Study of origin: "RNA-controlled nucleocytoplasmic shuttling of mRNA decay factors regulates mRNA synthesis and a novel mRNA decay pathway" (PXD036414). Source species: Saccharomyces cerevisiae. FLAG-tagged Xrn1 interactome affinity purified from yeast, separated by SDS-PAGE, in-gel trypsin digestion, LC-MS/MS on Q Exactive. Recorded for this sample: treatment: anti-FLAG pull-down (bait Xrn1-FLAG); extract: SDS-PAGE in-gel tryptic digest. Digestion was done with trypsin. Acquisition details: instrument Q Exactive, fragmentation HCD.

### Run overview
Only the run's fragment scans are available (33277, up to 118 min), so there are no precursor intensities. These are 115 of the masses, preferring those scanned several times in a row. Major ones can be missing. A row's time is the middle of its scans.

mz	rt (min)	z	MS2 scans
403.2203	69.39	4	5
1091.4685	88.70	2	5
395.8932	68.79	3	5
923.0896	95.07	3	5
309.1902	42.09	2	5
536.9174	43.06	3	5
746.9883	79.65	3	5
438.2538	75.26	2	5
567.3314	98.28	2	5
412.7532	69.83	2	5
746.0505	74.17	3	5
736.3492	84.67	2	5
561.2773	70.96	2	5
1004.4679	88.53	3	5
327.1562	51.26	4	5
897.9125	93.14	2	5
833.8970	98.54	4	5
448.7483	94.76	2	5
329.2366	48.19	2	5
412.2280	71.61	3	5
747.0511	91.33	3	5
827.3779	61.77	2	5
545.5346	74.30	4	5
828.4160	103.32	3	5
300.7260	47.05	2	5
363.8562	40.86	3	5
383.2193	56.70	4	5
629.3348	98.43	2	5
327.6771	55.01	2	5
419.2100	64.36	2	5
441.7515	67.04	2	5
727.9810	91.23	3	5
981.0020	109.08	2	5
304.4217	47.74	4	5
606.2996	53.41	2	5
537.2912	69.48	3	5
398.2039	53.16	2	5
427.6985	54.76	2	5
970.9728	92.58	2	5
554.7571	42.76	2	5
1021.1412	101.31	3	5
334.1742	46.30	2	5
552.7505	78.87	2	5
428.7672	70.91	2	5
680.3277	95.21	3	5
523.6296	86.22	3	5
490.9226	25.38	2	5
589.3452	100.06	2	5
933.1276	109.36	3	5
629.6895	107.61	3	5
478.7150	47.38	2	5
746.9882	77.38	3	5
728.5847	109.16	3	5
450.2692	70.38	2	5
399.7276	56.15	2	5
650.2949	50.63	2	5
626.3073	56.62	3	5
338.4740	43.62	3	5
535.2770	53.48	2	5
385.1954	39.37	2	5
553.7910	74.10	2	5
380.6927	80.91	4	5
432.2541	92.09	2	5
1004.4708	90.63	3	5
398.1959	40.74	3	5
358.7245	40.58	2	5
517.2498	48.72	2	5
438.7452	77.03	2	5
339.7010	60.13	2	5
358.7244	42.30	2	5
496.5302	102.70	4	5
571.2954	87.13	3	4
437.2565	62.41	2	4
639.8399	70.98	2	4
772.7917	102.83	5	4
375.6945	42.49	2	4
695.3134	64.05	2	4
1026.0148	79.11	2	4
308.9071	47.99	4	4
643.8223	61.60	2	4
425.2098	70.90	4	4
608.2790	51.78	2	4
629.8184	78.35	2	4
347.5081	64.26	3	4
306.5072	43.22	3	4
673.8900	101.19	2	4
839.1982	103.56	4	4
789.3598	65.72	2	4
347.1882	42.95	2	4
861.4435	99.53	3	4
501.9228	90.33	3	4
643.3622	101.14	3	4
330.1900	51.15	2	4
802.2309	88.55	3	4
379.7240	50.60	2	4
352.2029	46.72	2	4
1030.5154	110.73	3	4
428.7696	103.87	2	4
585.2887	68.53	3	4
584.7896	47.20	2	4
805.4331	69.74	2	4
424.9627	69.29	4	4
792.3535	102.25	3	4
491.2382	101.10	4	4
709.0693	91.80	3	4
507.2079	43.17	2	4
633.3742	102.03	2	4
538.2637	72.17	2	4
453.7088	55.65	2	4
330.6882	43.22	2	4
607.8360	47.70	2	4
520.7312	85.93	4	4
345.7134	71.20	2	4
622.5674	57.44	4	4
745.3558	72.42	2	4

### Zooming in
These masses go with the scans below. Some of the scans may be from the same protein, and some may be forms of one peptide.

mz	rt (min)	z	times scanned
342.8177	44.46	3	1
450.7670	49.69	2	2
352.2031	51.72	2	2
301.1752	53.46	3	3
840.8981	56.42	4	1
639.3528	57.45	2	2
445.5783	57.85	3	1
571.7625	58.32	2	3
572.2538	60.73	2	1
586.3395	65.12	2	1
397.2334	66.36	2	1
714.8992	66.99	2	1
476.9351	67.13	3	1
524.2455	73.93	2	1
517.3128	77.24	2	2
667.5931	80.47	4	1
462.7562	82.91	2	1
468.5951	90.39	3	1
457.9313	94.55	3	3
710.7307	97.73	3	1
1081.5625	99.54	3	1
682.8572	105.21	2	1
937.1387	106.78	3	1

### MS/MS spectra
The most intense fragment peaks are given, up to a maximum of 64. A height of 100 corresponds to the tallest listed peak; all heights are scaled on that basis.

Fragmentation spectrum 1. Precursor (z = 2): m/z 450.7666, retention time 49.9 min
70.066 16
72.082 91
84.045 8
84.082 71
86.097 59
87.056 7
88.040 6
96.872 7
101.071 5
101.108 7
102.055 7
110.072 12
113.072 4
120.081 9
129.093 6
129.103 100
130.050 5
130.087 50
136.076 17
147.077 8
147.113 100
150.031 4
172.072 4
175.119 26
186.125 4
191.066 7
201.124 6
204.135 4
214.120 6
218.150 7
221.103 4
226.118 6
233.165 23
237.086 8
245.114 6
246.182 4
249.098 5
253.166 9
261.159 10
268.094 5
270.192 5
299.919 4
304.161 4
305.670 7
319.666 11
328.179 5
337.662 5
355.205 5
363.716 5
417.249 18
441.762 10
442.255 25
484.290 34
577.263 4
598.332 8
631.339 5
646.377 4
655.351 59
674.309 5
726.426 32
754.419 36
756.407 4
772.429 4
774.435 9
Call: LRVDNGVK
Probability: 95%
Fragment assignments: imm(V) 72.08, imm(K-NH3) 84.08, imm(L/I) 86.10, imm(N) 87.06, imm(D) 88.04, imm(K) 101.11, y1-H2O 129.10, y1-NH3 130.09, y1 147.11, int. NG 172.07, y2 246.18, b2-NH3 253.17, b2 270.19, b6-NH3++ 319.67, b6++ 328.18, y4 417.25, p-H2O++ 441.76, p-NH3++ 442.26, b4 484.29, b5 598.33, y6 631.34, b6 655.35, a7 726.43, b7 754.42

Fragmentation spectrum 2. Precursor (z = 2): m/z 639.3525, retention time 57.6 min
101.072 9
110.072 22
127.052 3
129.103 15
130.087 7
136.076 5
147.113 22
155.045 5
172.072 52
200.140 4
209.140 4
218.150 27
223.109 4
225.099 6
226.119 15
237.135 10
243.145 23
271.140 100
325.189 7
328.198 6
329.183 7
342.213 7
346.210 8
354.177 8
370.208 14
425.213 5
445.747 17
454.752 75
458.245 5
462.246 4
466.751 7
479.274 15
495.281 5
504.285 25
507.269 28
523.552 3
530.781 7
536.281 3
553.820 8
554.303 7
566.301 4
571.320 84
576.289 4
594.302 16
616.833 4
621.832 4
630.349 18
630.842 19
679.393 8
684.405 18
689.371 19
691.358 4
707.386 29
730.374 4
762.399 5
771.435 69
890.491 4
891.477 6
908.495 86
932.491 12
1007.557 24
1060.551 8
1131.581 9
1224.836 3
Call: GNVVHSLPQQAK
Probability: 99%
Fragment assignments: imm(Q) 101.07, imm(H) 110.07, y1-H2O 129.10, y1-NH3 130.09, y1 147.11, b2-NH3 155.05, b2 172.07, y2-H2O 200.14, int. VH-CO 209.14, y2 218.15, int. HS 225.10, int. PQ 226.12, int. VH 237.14, a3 243.15, b3 271.14, y3-H2O 328.20, y3-NH3 329.18, a4 342.21, y3 346.21, int. PQQ 354.18, b4 370.21, int. PQQA 425.21, y8-H2O++ 445.75, y8++ 454.75, b9++ 466.75, a5 479.27, y9-H2O++ 495.28, y9++ 504.29, b5 507.27, b10++ 530.78, y10++ 553.82, b11++ 566.30, y5 571.32, b6-H2O 576.29, b6 594.30, p-H2O++ 630.35, p-NH3++ 630.84, a7 679.39, y6 684.41, b7-H2O 689.37, b7 707.39, y7 771.44, y8-H2O 890.49, y8-NH3 891.48, y8 908.50, b9 932.49, y9 1007.56, b10 1060.55, b11 1131.58

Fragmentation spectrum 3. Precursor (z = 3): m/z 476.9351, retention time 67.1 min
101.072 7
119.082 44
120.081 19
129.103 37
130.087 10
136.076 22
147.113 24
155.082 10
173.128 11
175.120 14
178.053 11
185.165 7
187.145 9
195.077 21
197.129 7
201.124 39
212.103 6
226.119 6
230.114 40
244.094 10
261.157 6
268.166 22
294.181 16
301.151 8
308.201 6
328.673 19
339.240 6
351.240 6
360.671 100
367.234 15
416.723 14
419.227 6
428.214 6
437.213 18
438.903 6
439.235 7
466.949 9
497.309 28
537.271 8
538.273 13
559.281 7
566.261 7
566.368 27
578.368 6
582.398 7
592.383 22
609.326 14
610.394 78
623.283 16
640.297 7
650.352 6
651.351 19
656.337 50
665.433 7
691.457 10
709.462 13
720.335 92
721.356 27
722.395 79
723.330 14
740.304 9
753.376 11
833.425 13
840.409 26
Call: KTIPGLVPGM[Oxidation]SANK
Probability: 99%
Fragment assignments: y1-H2O 129.10, y1-NH3 130.09, y1 147.11, y2 261.16, int. IPG 268.17, y7-CH4SO++ 328.67, y7++ 360.67, int. PGLV 367.23, y4 419.23, b5 497.31, y6-CH4SO 559.28, y5 566.26, a6 582.40, b6-H2O 592.38, b6 610.39, y6 623.28, y7-CH4SO 656.34, b7-H2O 691.46, b7 709.46, y7 720.34

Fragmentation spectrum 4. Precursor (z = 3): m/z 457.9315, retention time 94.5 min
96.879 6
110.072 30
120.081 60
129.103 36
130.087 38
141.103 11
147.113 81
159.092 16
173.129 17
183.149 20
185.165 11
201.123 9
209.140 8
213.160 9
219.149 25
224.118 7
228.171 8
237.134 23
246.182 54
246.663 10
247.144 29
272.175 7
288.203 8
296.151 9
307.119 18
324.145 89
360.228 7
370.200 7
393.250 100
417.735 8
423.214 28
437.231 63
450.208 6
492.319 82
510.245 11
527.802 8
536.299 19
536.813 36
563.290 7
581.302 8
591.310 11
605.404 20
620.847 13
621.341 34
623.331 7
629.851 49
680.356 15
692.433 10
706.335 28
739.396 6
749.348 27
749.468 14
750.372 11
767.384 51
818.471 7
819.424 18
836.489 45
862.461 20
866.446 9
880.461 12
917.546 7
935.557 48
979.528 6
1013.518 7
Call: IWHVSGSLVFVK
Probability: 99%
Fragment assignments: imm(H) 110.07, imm(F) 120.08, y1-H2O 129.10, y1-NH3 130.09, y1 147.11, imm(W) 159.09, int. SL-CO 173.13, int. LV-CO 185.17, int. SL 201.12, int. HV-CO 209.14, int. LV 213.16, int. VF-CO 219.15, y2-H2O 228.17, int. HV 237.13, y2 246.18, y4++ 246.66, int. VF 247.14, a2 272.18, int. WH-CO 296.15, int. WH 324.15, int. LVF 360.23, y3 393.25, int. WHV 423.21, b3 437.23, y4 492.32, int. WHVS 510.25, y10-H2O++ 527.80, b4 536.30, y10++ 536.81, y5 605.40, y11-H2O++ 620.85, y11-NH3++ 621.34, b5 623.33, y11++ 629.85, b6 680.36, y6 692.43, b7 767.38, y8-H2O 818.47, y8 836.49, b8-H2O 862.46, b8 880.46, y9-H2O 917.55, y9 935.56

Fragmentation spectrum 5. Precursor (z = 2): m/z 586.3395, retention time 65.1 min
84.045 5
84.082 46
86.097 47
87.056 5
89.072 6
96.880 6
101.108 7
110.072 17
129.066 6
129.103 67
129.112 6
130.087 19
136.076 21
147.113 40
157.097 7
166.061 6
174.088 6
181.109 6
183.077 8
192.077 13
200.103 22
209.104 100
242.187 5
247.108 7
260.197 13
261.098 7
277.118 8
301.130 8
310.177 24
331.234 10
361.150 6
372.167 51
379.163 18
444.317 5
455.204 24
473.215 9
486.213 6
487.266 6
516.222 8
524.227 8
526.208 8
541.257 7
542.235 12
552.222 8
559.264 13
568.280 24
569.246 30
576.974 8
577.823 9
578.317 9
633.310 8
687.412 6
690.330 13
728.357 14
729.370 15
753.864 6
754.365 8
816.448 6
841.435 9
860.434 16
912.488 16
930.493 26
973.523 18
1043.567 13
Call: KLNENEIAIK
Probability: 99%
Fragment assignments: imm(E-H2O) 84.05, imm(K-NH3) 84.08, imm(L/I) 86.10, imm(N) 87.06, a1 101.11, y1-H2O 129.10, y1-NH3 130.09, y1 147.11, b2 242.19, y2 260.20, y3 331.23, y4 444.32, p-NH3++ 577.82, y6 687.41, b6 728.36, y7 816.45, b7 841.44, b8 912.49, y8 930.49, y9 1043.57

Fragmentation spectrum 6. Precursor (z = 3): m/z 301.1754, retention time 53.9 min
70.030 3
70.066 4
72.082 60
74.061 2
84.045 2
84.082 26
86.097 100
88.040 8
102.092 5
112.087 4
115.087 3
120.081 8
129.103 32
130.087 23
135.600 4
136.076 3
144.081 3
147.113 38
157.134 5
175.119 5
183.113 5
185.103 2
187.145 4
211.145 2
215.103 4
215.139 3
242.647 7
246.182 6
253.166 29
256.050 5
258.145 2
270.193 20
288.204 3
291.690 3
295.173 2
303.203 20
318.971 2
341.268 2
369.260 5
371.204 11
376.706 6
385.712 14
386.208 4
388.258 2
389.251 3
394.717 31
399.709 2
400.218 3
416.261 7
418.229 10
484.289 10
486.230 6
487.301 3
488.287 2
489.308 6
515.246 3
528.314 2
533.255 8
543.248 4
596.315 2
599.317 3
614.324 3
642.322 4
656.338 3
Compared with scan 1, this peptide measures about 0.99 Da heavier. The peaks in common include that scan's b2, b4, y1 and y2. Moved by the same mass: that scan's b5 to 599.32, b6 to 656.34, y4 to 418.23.
Call: LRVDN[Deamidated]GVK
Probability: 99%
Fragment assignments: imm(V) 72.08, y1++ 74.06, imm(K-NH3) 84.08, imm(L/I) 86.10, imm(D) 88.04, imm(R-NH3) 112.09, y1-H2O 129.10, y1-NH3 130.09, b2++ 135.60, y1 147.11, int. VD 215.10, b4++ 242.65, y2 246.18, b2-NH3 253.17, b2 270.19, p-H2O+++ 295.17, y3 303.20, a3 341.27, b3 369.26, int. RVD 371.20, y7-H2O++ 385.71, y7-NH3++ 386.21, y7++ 394.72, y4-H2O 400.22, y4 418.23, b4 484.29, int. RVDN[Deamidated] 486.23, y5-H2O 515.25, y5 533.26, b5 599.32, b6 656.34

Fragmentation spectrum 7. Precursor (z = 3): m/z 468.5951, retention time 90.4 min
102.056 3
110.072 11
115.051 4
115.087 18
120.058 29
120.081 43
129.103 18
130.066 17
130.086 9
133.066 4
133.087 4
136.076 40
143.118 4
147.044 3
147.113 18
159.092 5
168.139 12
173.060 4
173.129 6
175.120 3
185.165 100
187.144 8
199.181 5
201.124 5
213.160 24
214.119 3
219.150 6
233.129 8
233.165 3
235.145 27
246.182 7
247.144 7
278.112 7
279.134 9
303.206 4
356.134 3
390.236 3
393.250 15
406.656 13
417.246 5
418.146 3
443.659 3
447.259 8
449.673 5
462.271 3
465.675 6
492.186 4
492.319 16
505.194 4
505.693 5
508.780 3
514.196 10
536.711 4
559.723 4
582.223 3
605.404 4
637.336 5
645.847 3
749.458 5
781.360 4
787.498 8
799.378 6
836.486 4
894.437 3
Compared with scan 4, the neutral mass is about 31.99 Da heavier. Recurring here: that scan's y1, y2, y3, y4, y5 and y8. Moved by the same mass, divided by the ion's charge: that scan's b7 to 799.38, y11++ to 645.85.
Call: IW[Dioxidation]HVSGSLVFVK
Probability: 85%
Next best: anything else [15%]
Fragment assignments: imm(H) 110.07, imm(F) 120.08, y1-H2O 129.10, y1-NH3 130.09, y1 147.11, imm(W) 159.09, y2 246.18, y5++ 303.21, y3 393.25, int. SLVF 447.26, y4 492.32, y5 605.40, y11-NH3++ 637.34, y11++ 645.85, y7 749.46, b7-H2O 781.36, b7 799.38, y8 836.49

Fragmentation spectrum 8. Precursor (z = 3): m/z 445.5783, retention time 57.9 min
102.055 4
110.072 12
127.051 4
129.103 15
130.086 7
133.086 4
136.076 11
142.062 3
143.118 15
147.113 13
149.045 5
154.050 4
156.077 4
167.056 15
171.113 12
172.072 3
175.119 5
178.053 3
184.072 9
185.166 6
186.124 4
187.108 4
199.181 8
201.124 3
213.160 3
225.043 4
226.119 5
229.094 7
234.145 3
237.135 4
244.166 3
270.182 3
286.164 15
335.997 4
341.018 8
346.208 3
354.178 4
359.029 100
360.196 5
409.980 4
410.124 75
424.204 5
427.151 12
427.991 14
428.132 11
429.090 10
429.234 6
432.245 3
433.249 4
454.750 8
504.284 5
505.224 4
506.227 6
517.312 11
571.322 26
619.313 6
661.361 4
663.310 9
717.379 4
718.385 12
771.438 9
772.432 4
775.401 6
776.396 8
Call: no peptide assigned

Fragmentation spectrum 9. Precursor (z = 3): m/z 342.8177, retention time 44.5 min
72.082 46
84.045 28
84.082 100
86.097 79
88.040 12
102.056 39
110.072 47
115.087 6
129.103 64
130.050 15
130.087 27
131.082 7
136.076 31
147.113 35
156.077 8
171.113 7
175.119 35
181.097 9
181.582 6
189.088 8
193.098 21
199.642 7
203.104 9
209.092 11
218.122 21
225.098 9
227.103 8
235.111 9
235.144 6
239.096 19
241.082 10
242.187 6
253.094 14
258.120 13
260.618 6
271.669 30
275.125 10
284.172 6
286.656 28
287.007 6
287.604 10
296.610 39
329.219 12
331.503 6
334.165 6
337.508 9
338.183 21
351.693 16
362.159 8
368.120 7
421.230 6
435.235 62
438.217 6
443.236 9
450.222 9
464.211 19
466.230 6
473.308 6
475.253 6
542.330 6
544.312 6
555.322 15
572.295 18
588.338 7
Call: SHHDDPYR
Probability: 99%
Fragment assignments: imm(D) 88.04, imm(H) 110.07, imm(Y) 136.08, y1 175.12, b3++ 181.58, y3++ 218.12, b2 225.10, b4++ 239.10, b5-H2O++ 287.60, b5++ 296.61, a3 334.17, y2 338.18, b3 362.16, int. HDD 368.12, y3 435.24

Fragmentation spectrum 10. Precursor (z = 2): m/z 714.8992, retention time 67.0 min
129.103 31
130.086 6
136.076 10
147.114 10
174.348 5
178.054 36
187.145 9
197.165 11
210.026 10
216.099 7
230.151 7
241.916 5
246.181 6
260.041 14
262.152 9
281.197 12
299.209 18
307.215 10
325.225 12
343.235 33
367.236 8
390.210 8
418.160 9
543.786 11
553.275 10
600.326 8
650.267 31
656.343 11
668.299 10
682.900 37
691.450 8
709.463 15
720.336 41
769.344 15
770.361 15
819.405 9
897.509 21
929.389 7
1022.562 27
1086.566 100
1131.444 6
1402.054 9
The same neutral mass as scan 3, in a different charge state and at about the same time. Shared peaks include scan 3's b7, y1 and y7.
Call: KTIPGLVPGM[Oxidation]SANK
Probability: 90%
Fragment assignments: y1-H2O 129.10, y1-NH3 130.09, y1 147.11, b2 230.15, b3-H2O 325.23, b3 343.24, int. PGLV 367.24, y11++ 543.79, y12++ 600.33, y7-CH4SO 656.34, p-CH4SO++ 682.90, b7-H2O 691.45, b7 709.46, y7 720.34, y8 819.41, y11-CH4SO 1022.56, y11 1086.57

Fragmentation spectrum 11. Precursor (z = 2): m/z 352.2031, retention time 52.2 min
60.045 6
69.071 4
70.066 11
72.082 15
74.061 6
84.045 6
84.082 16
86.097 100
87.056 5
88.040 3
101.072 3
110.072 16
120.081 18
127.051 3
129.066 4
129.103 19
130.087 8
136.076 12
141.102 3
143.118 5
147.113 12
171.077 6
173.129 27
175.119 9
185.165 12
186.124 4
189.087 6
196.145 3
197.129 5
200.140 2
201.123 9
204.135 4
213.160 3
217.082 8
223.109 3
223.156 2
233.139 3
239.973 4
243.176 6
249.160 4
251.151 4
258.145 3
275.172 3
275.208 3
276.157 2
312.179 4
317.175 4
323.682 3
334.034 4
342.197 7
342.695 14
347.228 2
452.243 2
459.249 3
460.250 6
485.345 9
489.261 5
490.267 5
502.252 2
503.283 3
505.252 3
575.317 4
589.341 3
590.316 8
Call: LSDALGK
Probability: 85%
Next best: LSDAIGK [5%]
Fragment assignments for the first candidate: imm(S) 60.05, imm(K-NH3) 84.08, imm(L/I) 86.10, imm(D) 88.04, y1-H2O 129.10, y1-NH3 130.09, y1 147.11, a2 173.13, y2-H2O 186.12, b2 201.12, y2 204.14, y5 503.28, y6 590.32

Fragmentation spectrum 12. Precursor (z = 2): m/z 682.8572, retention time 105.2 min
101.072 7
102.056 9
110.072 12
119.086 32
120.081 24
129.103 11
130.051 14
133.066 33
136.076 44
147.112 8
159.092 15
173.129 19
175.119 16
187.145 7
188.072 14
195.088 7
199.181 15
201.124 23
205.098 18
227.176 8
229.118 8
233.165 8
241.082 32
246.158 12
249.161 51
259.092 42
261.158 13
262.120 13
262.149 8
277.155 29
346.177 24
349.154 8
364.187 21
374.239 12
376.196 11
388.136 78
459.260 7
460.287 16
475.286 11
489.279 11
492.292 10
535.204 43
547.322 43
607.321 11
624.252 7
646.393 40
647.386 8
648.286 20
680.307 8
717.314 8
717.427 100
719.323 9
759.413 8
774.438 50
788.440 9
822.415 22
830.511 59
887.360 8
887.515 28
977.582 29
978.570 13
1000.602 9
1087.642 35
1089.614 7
Call: [Acetyl]-SEEFIAVSTLAR
Probability: 99%
Fragment assignments: a1 102.06, imm(F) 120.08, b1 130.05, y1 175.12, int. FI-CO 233.17, b2-H2O 241.08, y2 246.16, b2 259.09, int. FI 261.16, b3 388.14, y4 460.29, b4 535.20, y5 547.32, y6 646.39, b5 648.29, y7 717.43, b6 719.32, y8 830.51, y9 977.58, y10-NH3 1089.61

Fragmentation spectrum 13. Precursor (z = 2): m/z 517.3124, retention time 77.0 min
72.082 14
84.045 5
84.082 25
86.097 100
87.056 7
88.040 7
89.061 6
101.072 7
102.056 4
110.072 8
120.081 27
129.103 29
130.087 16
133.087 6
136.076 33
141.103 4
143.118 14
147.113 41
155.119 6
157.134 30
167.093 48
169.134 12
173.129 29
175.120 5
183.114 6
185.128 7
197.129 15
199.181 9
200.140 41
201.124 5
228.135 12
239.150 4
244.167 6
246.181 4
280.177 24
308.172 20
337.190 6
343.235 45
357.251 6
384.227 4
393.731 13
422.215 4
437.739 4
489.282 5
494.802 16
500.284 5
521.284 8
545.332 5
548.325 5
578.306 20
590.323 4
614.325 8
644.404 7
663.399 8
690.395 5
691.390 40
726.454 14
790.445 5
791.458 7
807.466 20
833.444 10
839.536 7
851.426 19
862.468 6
Call: no confident match

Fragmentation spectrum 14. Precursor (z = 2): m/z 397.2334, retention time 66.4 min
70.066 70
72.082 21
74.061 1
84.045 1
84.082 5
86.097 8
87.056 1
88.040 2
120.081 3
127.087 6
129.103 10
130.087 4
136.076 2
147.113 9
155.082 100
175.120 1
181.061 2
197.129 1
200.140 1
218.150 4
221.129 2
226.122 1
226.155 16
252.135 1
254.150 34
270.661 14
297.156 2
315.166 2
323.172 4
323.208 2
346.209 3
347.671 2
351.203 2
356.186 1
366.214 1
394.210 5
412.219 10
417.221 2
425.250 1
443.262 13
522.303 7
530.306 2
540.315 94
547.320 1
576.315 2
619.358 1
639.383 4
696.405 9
Call: PGVPPGAAK
Probability: 99%
Fragment assignments: imm(P) 70.07, imm(V) 72.08, imm(K-NH3) 84.08, a2 127.09, y1-H2O 129.10, y1-NH3 130.09, y1 147.11, b2 155.08, int. VP 197.13, y2-H2O 200.14, y2 218.15, a3 226.16, int. PPG 252.14, b3 254.15, y6++ 270.66, int. PGAA 297.16, int. PPGA 323.17, a4 323.21, y4 346.21, b4 351.20, int. PPGAA 394.21, y5 443.26, y6 540.32, b7 576.32, y7 639.38, y8 696.41

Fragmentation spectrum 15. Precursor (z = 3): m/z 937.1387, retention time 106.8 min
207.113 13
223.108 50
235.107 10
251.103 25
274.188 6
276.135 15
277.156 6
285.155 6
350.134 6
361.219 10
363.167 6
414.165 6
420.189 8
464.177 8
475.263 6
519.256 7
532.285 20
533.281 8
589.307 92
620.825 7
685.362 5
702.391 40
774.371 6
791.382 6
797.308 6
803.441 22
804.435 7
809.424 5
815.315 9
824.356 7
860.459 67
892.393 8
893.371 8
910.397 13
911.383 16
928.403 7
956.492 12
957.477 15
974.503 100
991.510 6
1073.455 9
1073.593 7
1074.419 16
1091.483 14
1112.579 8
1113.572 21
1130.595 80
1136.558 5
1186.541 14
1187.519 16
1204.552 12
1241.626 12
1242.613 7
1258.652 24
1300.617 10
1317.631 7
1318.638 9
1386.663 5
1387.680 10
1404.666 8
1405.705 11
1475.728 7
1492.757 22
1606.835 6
Call: SYYGENTLYLLSFQGVNGTLGGNSVR
Probability: 90%
Fragment assignments: int. SF-CO 207.11, a2 223.11, int. SF 235.11, b2 251.10, y2 274.19, int. FQ 276.14, int. LY 277.16, int. QGV 285.16, int. YGE 350.13, y3 361.22, int. SFQ 363.17, b3 414.17, int. SFQG 420.19, int. YGEN 464.18, y4 475.26, y5 532.29, y6 589.31, y13-H2O++ 620.83, y7-NH3 685.36, y7 702.39, b7-H2O 797.31, y8 803.44, b7 815.32, y9 860.46, b8-H2O 910.40, b8-NH3 911.38, b8 928.40, y10-H2O 956.49, y10-NH3 957.48, y10 974.50, b9-H2O 1073.46, b9 1091.48, y12-H2O 1112.58, y12-NH3 1113.57, y12 1130.60, b10-H2O 1186.54, b10-NH3 1187.52, b10 1204.55, y13-NH3 1241.63, y13 1258.65, b11-NH3 1300.62, b11 1317.63, b11 iso1 1318.64, b12-H2O 1386.66, b12 1404.67, y14 1405.71, y15-NH3 1475.73, y15 1492.76

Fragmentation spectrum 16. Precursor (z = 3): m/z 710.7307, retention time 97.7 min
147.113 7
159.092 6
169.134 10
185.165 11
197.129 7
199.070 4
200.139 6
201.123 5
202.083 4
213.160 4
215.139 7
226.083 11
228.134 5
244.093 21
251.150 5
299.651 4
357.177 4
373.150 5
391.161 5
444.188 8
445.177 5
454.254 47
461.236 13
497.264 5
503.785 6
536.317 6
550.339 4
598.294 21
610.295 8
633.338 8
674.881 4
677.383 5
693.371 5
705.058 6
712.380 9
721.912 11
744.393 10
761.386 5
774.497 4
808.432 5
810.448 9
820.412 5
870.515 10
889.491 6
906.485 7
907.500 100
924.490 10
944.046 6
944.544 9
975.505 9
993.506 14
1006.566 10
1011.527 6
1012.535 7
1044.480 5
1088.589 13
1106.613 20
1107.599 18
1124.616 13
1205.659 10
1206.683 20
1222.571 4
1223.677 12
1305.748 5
Call: ENFALIHVSLVPVIHGEQK
Probability: 99%
Fragment assignments: y1 147.11, int. VP-CO 169.13, int. LV-CO 185.17, int. VP 197.13, int. SL 201.12, int. LV 213.16, b2-H2O 226.08, b2 244.09, int. IH 251.15, y5++ 299.65, b3-H2O 373.15, b3 391.16, b4-H2O 444.19, b4-NH3 445.18, y8++ 454.25, y4 461.24, b9-H2O++ 497.26, y9++ 503.79, y5 598.29, int. PVIHGE 633.34, y6-H2O 693.37, p-NH3+++ 705.06, y13++ 721.91, y7 810.45, y16++ 870.52, y8-H2O 889.49, b8-H2O 906.49, y8 907.50, b8 924.49, y17++ 944.05, y17++ iso1 944.54, b9-H2O 993.51, y9 1006.57, b9 1011.53, b9 iso1 1012.54, b10 1124.62, b11-H2O 1205.66, y11 1206.68, b11 1223.68, y12 1305.75

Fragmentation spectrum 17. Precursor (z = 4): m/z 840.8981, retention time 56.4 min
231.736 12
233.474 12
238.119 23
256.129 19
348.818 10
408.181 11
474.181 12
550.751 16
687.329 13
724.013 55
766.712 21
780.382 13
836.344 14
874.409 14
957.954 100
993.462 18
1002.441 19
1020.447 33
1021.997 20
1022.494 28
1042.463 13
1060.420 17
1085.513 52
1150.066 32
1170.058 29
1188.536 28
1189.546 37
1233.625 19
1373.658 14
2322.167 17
Call: KSSETSPDSTPAPSAPASTNAPTNNKETSPEEK picked at isotope +3
Probability: 60%
Next best: anything else [40%]
Fragment assignments: int. APS-H2O 238.12, int. APS 256.13, y12++ 687.33, y21+++ 724.01, y18++ 957.95, b10-H2O 1002.44, b10 1020.45, y21++ 1085.51, b12 1188.54, b12 iso1 1189.55, y12 1373.66

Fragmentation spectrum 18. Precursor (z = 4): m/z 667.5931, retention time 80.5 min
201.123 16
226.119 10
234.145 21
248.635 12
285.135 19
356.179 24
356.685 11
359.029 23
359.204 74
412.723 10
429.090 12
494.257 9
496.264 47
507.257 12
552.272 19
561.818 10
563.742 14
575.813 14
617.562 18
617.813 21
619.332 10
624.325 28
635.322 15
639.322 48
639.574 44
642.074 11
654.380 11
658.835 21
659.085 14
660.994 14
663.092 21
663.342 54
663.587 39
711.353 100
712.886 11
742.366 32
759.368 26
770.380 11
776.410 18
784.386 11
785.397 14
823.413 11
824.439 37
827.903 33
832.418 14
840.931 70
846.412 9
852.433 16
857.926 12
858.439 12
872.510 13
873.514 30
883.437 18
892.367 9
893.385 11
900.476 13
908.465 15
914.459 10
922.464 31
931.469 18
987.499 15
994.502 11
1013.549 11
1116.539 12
Call: ISNKSELQIHSSVQEYISQHPSR
Probability: 99%
Fragment assignments: b2 201.12, y4++ 248.64, y6++ 356.18, y3 359.20, y7++ 412.72, y8++ 494.26, y4 496.26, y14+++ 552.27, b10++ 575.81, y21++++ 617.56, y21++++ iso1 617.81, b11++ 619.33, y5 624.33, y22++++ 639.32, y22++++ iso1 639.57, p-H2O++++ 663.09, p-NH3++++ 663.34, p-NH3++++ iso1 663.59, y6 711.35, y19+++ 742.37, y13++ 759.37, b20+++ 770.38, b14++ 776.41, y7 824.44, y14++ 827.90, b15-NH3++ 832.42, b15++ 840.93, b8 900.48, b16++ 922.46, y8 987.50, b9 1013.55, y9 1116.54

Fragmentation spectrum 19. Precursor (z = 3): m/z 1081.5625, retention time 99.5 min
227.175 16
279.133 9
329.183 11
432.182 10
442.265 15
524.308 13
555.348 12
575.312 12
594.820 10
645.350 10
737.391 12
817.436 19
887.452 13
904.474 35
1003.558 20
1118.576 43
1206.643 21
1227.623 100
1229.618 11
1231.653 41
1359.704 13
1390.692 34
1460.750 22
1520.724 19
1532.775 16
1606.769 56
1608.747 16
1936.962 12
Call: LGHNGPLTTTTLTTTTTATQLDVSELSAIER
Probability: 90%
Fragment assignments: y5 575.31, b12-H2O++ 594.82, b13-H2O++ 645.35, y7 817.44, y8-NH3 887.45, y8 904.47, y10 1118.58, b12 1206.64, y11 1231.65, y12 1359.70, y13 1460.75

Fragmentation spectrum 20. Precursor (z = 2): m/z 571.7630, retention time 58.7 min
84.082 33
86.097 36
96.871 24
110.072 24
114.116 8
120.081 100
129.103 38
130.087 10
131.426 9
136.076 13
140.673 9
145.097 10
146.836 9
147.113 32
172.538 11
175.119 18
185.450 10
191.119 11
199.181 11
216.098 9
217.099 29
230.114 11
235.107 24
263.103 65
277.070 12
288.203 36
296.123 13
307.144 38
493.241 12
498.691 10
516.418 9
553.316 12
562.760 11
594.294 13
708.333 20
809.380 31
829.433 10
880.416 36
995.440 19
Call: FDATNTSVC[Carbamidomethyl]K
Probability: 99%
Fragment assignments: imm(K-NH3) 84.08, imm(F) 120.08, y1-H2O 129.10, y1-NH3 130.09, y1 147.11, int. TN 216.10, a2 235.11, b2 263.10, y2 307.14, y4 493.24, p-H2O++ 562.76, y5 594.29, y6 708.33, y7 809.38, y8 880.42, y9 995.44

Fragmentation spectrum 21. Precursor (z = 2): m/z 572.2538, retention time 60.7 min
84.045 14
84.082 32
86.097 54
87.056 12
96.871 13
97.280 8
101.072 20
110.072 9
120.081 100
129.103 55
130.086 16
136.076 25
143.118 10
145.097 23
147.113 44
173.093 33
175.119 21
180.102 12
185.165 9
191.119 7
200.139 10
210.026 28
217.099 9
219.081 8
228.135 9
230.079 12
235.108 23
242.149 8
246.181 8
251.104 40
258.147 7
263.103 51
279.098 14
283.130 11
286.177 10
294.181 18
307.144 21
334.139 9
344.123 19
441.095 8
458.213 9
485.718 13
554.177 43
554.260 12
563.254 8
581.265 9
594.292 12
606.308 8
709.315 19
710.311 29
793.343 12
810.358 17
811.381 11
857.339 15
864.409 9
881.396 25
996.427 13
Compared with scan 20, this peptide measures about 0.98 Da heavier. Shared peaks include scan 20's b2, y1, y2 and y5. Moved by the same mass: that scan's y6 to 709.32, y7 to 810.36, y8 to 881.40, y9 to 996.43.
Call: FDATN[Deamidated]TSVC[Carbamidomethyl]K
Probability: 98%
Fragment assignments: imm(K-NH3) 84.08, imm(F) 120.08, y1-H2O 129.10, y1-NH3 130.09, y1 147.11, a2 235.11, b2 263.10, y2 307.14, b3 334.14, p-H2O++ 563.25, y5 594.29, y6 709.32, y7-NH3 793.34, y7 810.36, y8 881.40, y9 996.43

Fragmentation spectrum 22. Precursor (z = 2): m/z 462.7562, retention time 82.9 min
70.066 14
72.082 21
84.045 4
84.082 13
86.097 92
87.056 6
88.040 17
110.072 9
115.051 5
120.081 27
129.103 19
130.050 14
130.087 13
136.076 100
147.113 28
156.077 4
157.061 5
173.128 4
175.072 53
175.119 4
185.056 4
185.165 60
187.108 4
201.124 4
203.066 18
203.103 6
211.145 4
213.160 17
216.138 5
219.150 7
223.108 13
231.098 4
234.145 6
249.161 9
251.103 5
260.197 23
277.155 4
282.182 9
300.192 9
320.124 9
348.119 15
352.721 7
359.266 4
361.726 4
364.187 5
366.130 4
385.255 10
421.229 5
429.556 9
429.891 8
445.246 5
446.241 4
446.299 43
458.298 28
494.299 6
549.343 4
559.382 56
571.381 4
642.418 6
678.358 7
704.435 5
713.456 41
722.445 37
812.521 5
Call: DSYLSVIK
Probability: 99%
Fragment assignments: imm(V) 72.08, imm(K-NH3) 84.08, imm(L/I) 86.10, a1 88.04, y1-H2O 129.10, y1-NH3 130.09, imm(Y) 136.08, y1 147.11, int. LS-CO 173.13, a2 175.07, b2-H2O 185.06, int. VI-CO 185.17, int. SV 187.11, int. LS 201.12, b2 203.07, int. VI 213.16, int. SY-CO 223.11, int. YL-CO 249.16, int. SY 251.10, y2 260.20, int. YL 277.16, int. LSV-H2O 282.18, int. LSV 300.19, b3-H2O 348.12, y6-H2O++ 352.72, y3 359.27, y6++ 361.73, int. SYL 364.19, b3 366.13, y4 446.30, y5 559.38, y6-H2O 704.44, y6 722.45

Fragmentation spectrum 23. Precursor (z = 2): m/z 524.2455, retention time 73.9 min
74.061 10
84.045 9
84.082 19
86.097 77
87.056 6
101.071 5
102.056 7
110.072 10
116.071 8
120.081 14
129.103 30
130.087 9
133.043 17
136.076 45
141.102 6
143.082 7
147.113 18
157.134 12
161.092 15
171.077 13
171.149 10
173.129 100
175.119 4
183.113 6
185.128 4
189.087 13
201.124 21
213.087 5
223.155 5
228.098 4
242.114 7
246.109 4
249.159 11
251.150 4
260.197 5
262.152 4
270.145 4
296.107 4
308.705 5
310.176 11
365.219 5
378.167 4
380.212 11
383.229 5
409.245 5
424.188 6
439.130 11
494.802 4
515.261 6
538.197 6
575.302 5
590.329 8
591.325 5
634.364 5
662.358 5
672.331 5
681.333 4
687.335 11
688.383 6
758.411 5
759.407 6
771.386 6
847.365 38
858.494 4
Call: SLC[Carbamidomethyl]YDVYK
Probability: 99%
Fragment assignments: imm(K-NH3) 84.08, imm(L/I) 86.10, y1-H2O 129.10, y1-NH3 130.09, imm(C(cam)) 133.04, imm(Y) 136.08, y1 147.11, a2 173.13, b2-H2O 183.11, b2 201.12, y2 310.18, int. YDV 378.17, y3 409.25, y6++ 424.19, int. C[Carbamidomethyl]YD 439.13, int. C[Carbamidomethyl]YDV 538.20, y5 687.34, y6 847.37

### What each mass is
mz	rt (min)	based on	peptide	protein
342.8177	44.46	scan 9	SHHDDPYR	LCB1
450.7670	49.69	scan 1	LRVDNGVK	YGR054W
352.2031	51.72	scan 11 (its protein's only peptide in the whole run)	LSDALGK	APL3 (rests on one peptide)
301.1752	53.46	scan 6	LRVDN[Deamidated]GVK	YGR054W
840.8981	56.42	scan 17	KSSETSPDSTPAPSAPASTNAPTNNKETSPEEK picked at isotope +3 (uncertain)	YGR054W, if the peptide is right
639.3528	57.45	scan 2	GNVVHSLPQQAK	YGR054W
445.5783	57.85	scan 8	not assigned	-
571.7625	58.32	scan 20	FDATNTSVC[Carbamidomethyl]K	YGR054W
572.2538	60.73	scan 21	FDATN[Deamidated]TSVC[Carbamidomethyl]K	YGR054W
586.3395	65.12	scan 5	KLNENEIAIK	CDC16
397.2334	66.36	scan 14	PGVPPGAAK	YGR054W
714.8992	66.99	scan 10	KTIPGLVPGM[Oxidation]SANK	YGR054W
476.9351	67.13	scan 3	KTIPGLVPGM[Oxidation]SANK	YGR054W
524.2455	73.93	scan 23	SLC[Carbamidomethyl]YDVYK	RMT2
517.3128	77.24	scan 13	not assigned	-
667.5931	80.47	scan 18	ISNKSELQIHSSVQEYISQHPSR	YGR054W
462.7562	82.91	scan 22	DSYLSVIK	URA7
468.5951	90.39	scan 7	IW[Dioxidation]HVSGSLVFVK	YGR054W
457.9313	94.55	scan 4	IWHVSGSLVFVK	YGR054W
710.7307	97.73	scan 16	ENFALIHVSLVPVIHGEQK	URA7 (or a close relative)
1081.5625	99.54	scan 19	LGHNGPLTTTTLTTTTTATQLDVSELSAIER	CDC16
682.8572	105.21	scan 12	[Acetyl]-SEEFIAVSTLAR	RIX1
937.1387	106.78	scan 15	SYYGENTLYLLSFQGVNGTLGGNSVR	YGR054W

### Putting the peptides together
- Scans 1, 2, 3, 4, 6, 7, 10, 14, 15, 18, 20 and 21: 8 peptides of Eukaryotic translation initiation factor 2A (YGR054W, P53235). These scans cover residues 261-286, 324-335, 374-383, 400-419, 469-491 and 523-545 of its 642 residues. Scan 17 may belong here too.
- Scans 5 and 19: 2 peptides of Anaphase-promoting complex subunit CDC16 (CDC16, P09798). These scans cover residues 202-232 and 686-695 of its 840 residues.
- Scans 16 and 22: 2 peptides of CTP synthase 1 (URA7, P28274). These scans cover residues 173-191 and 317-324 of its 579 residues. 1 of the peptides could also come from a close relative.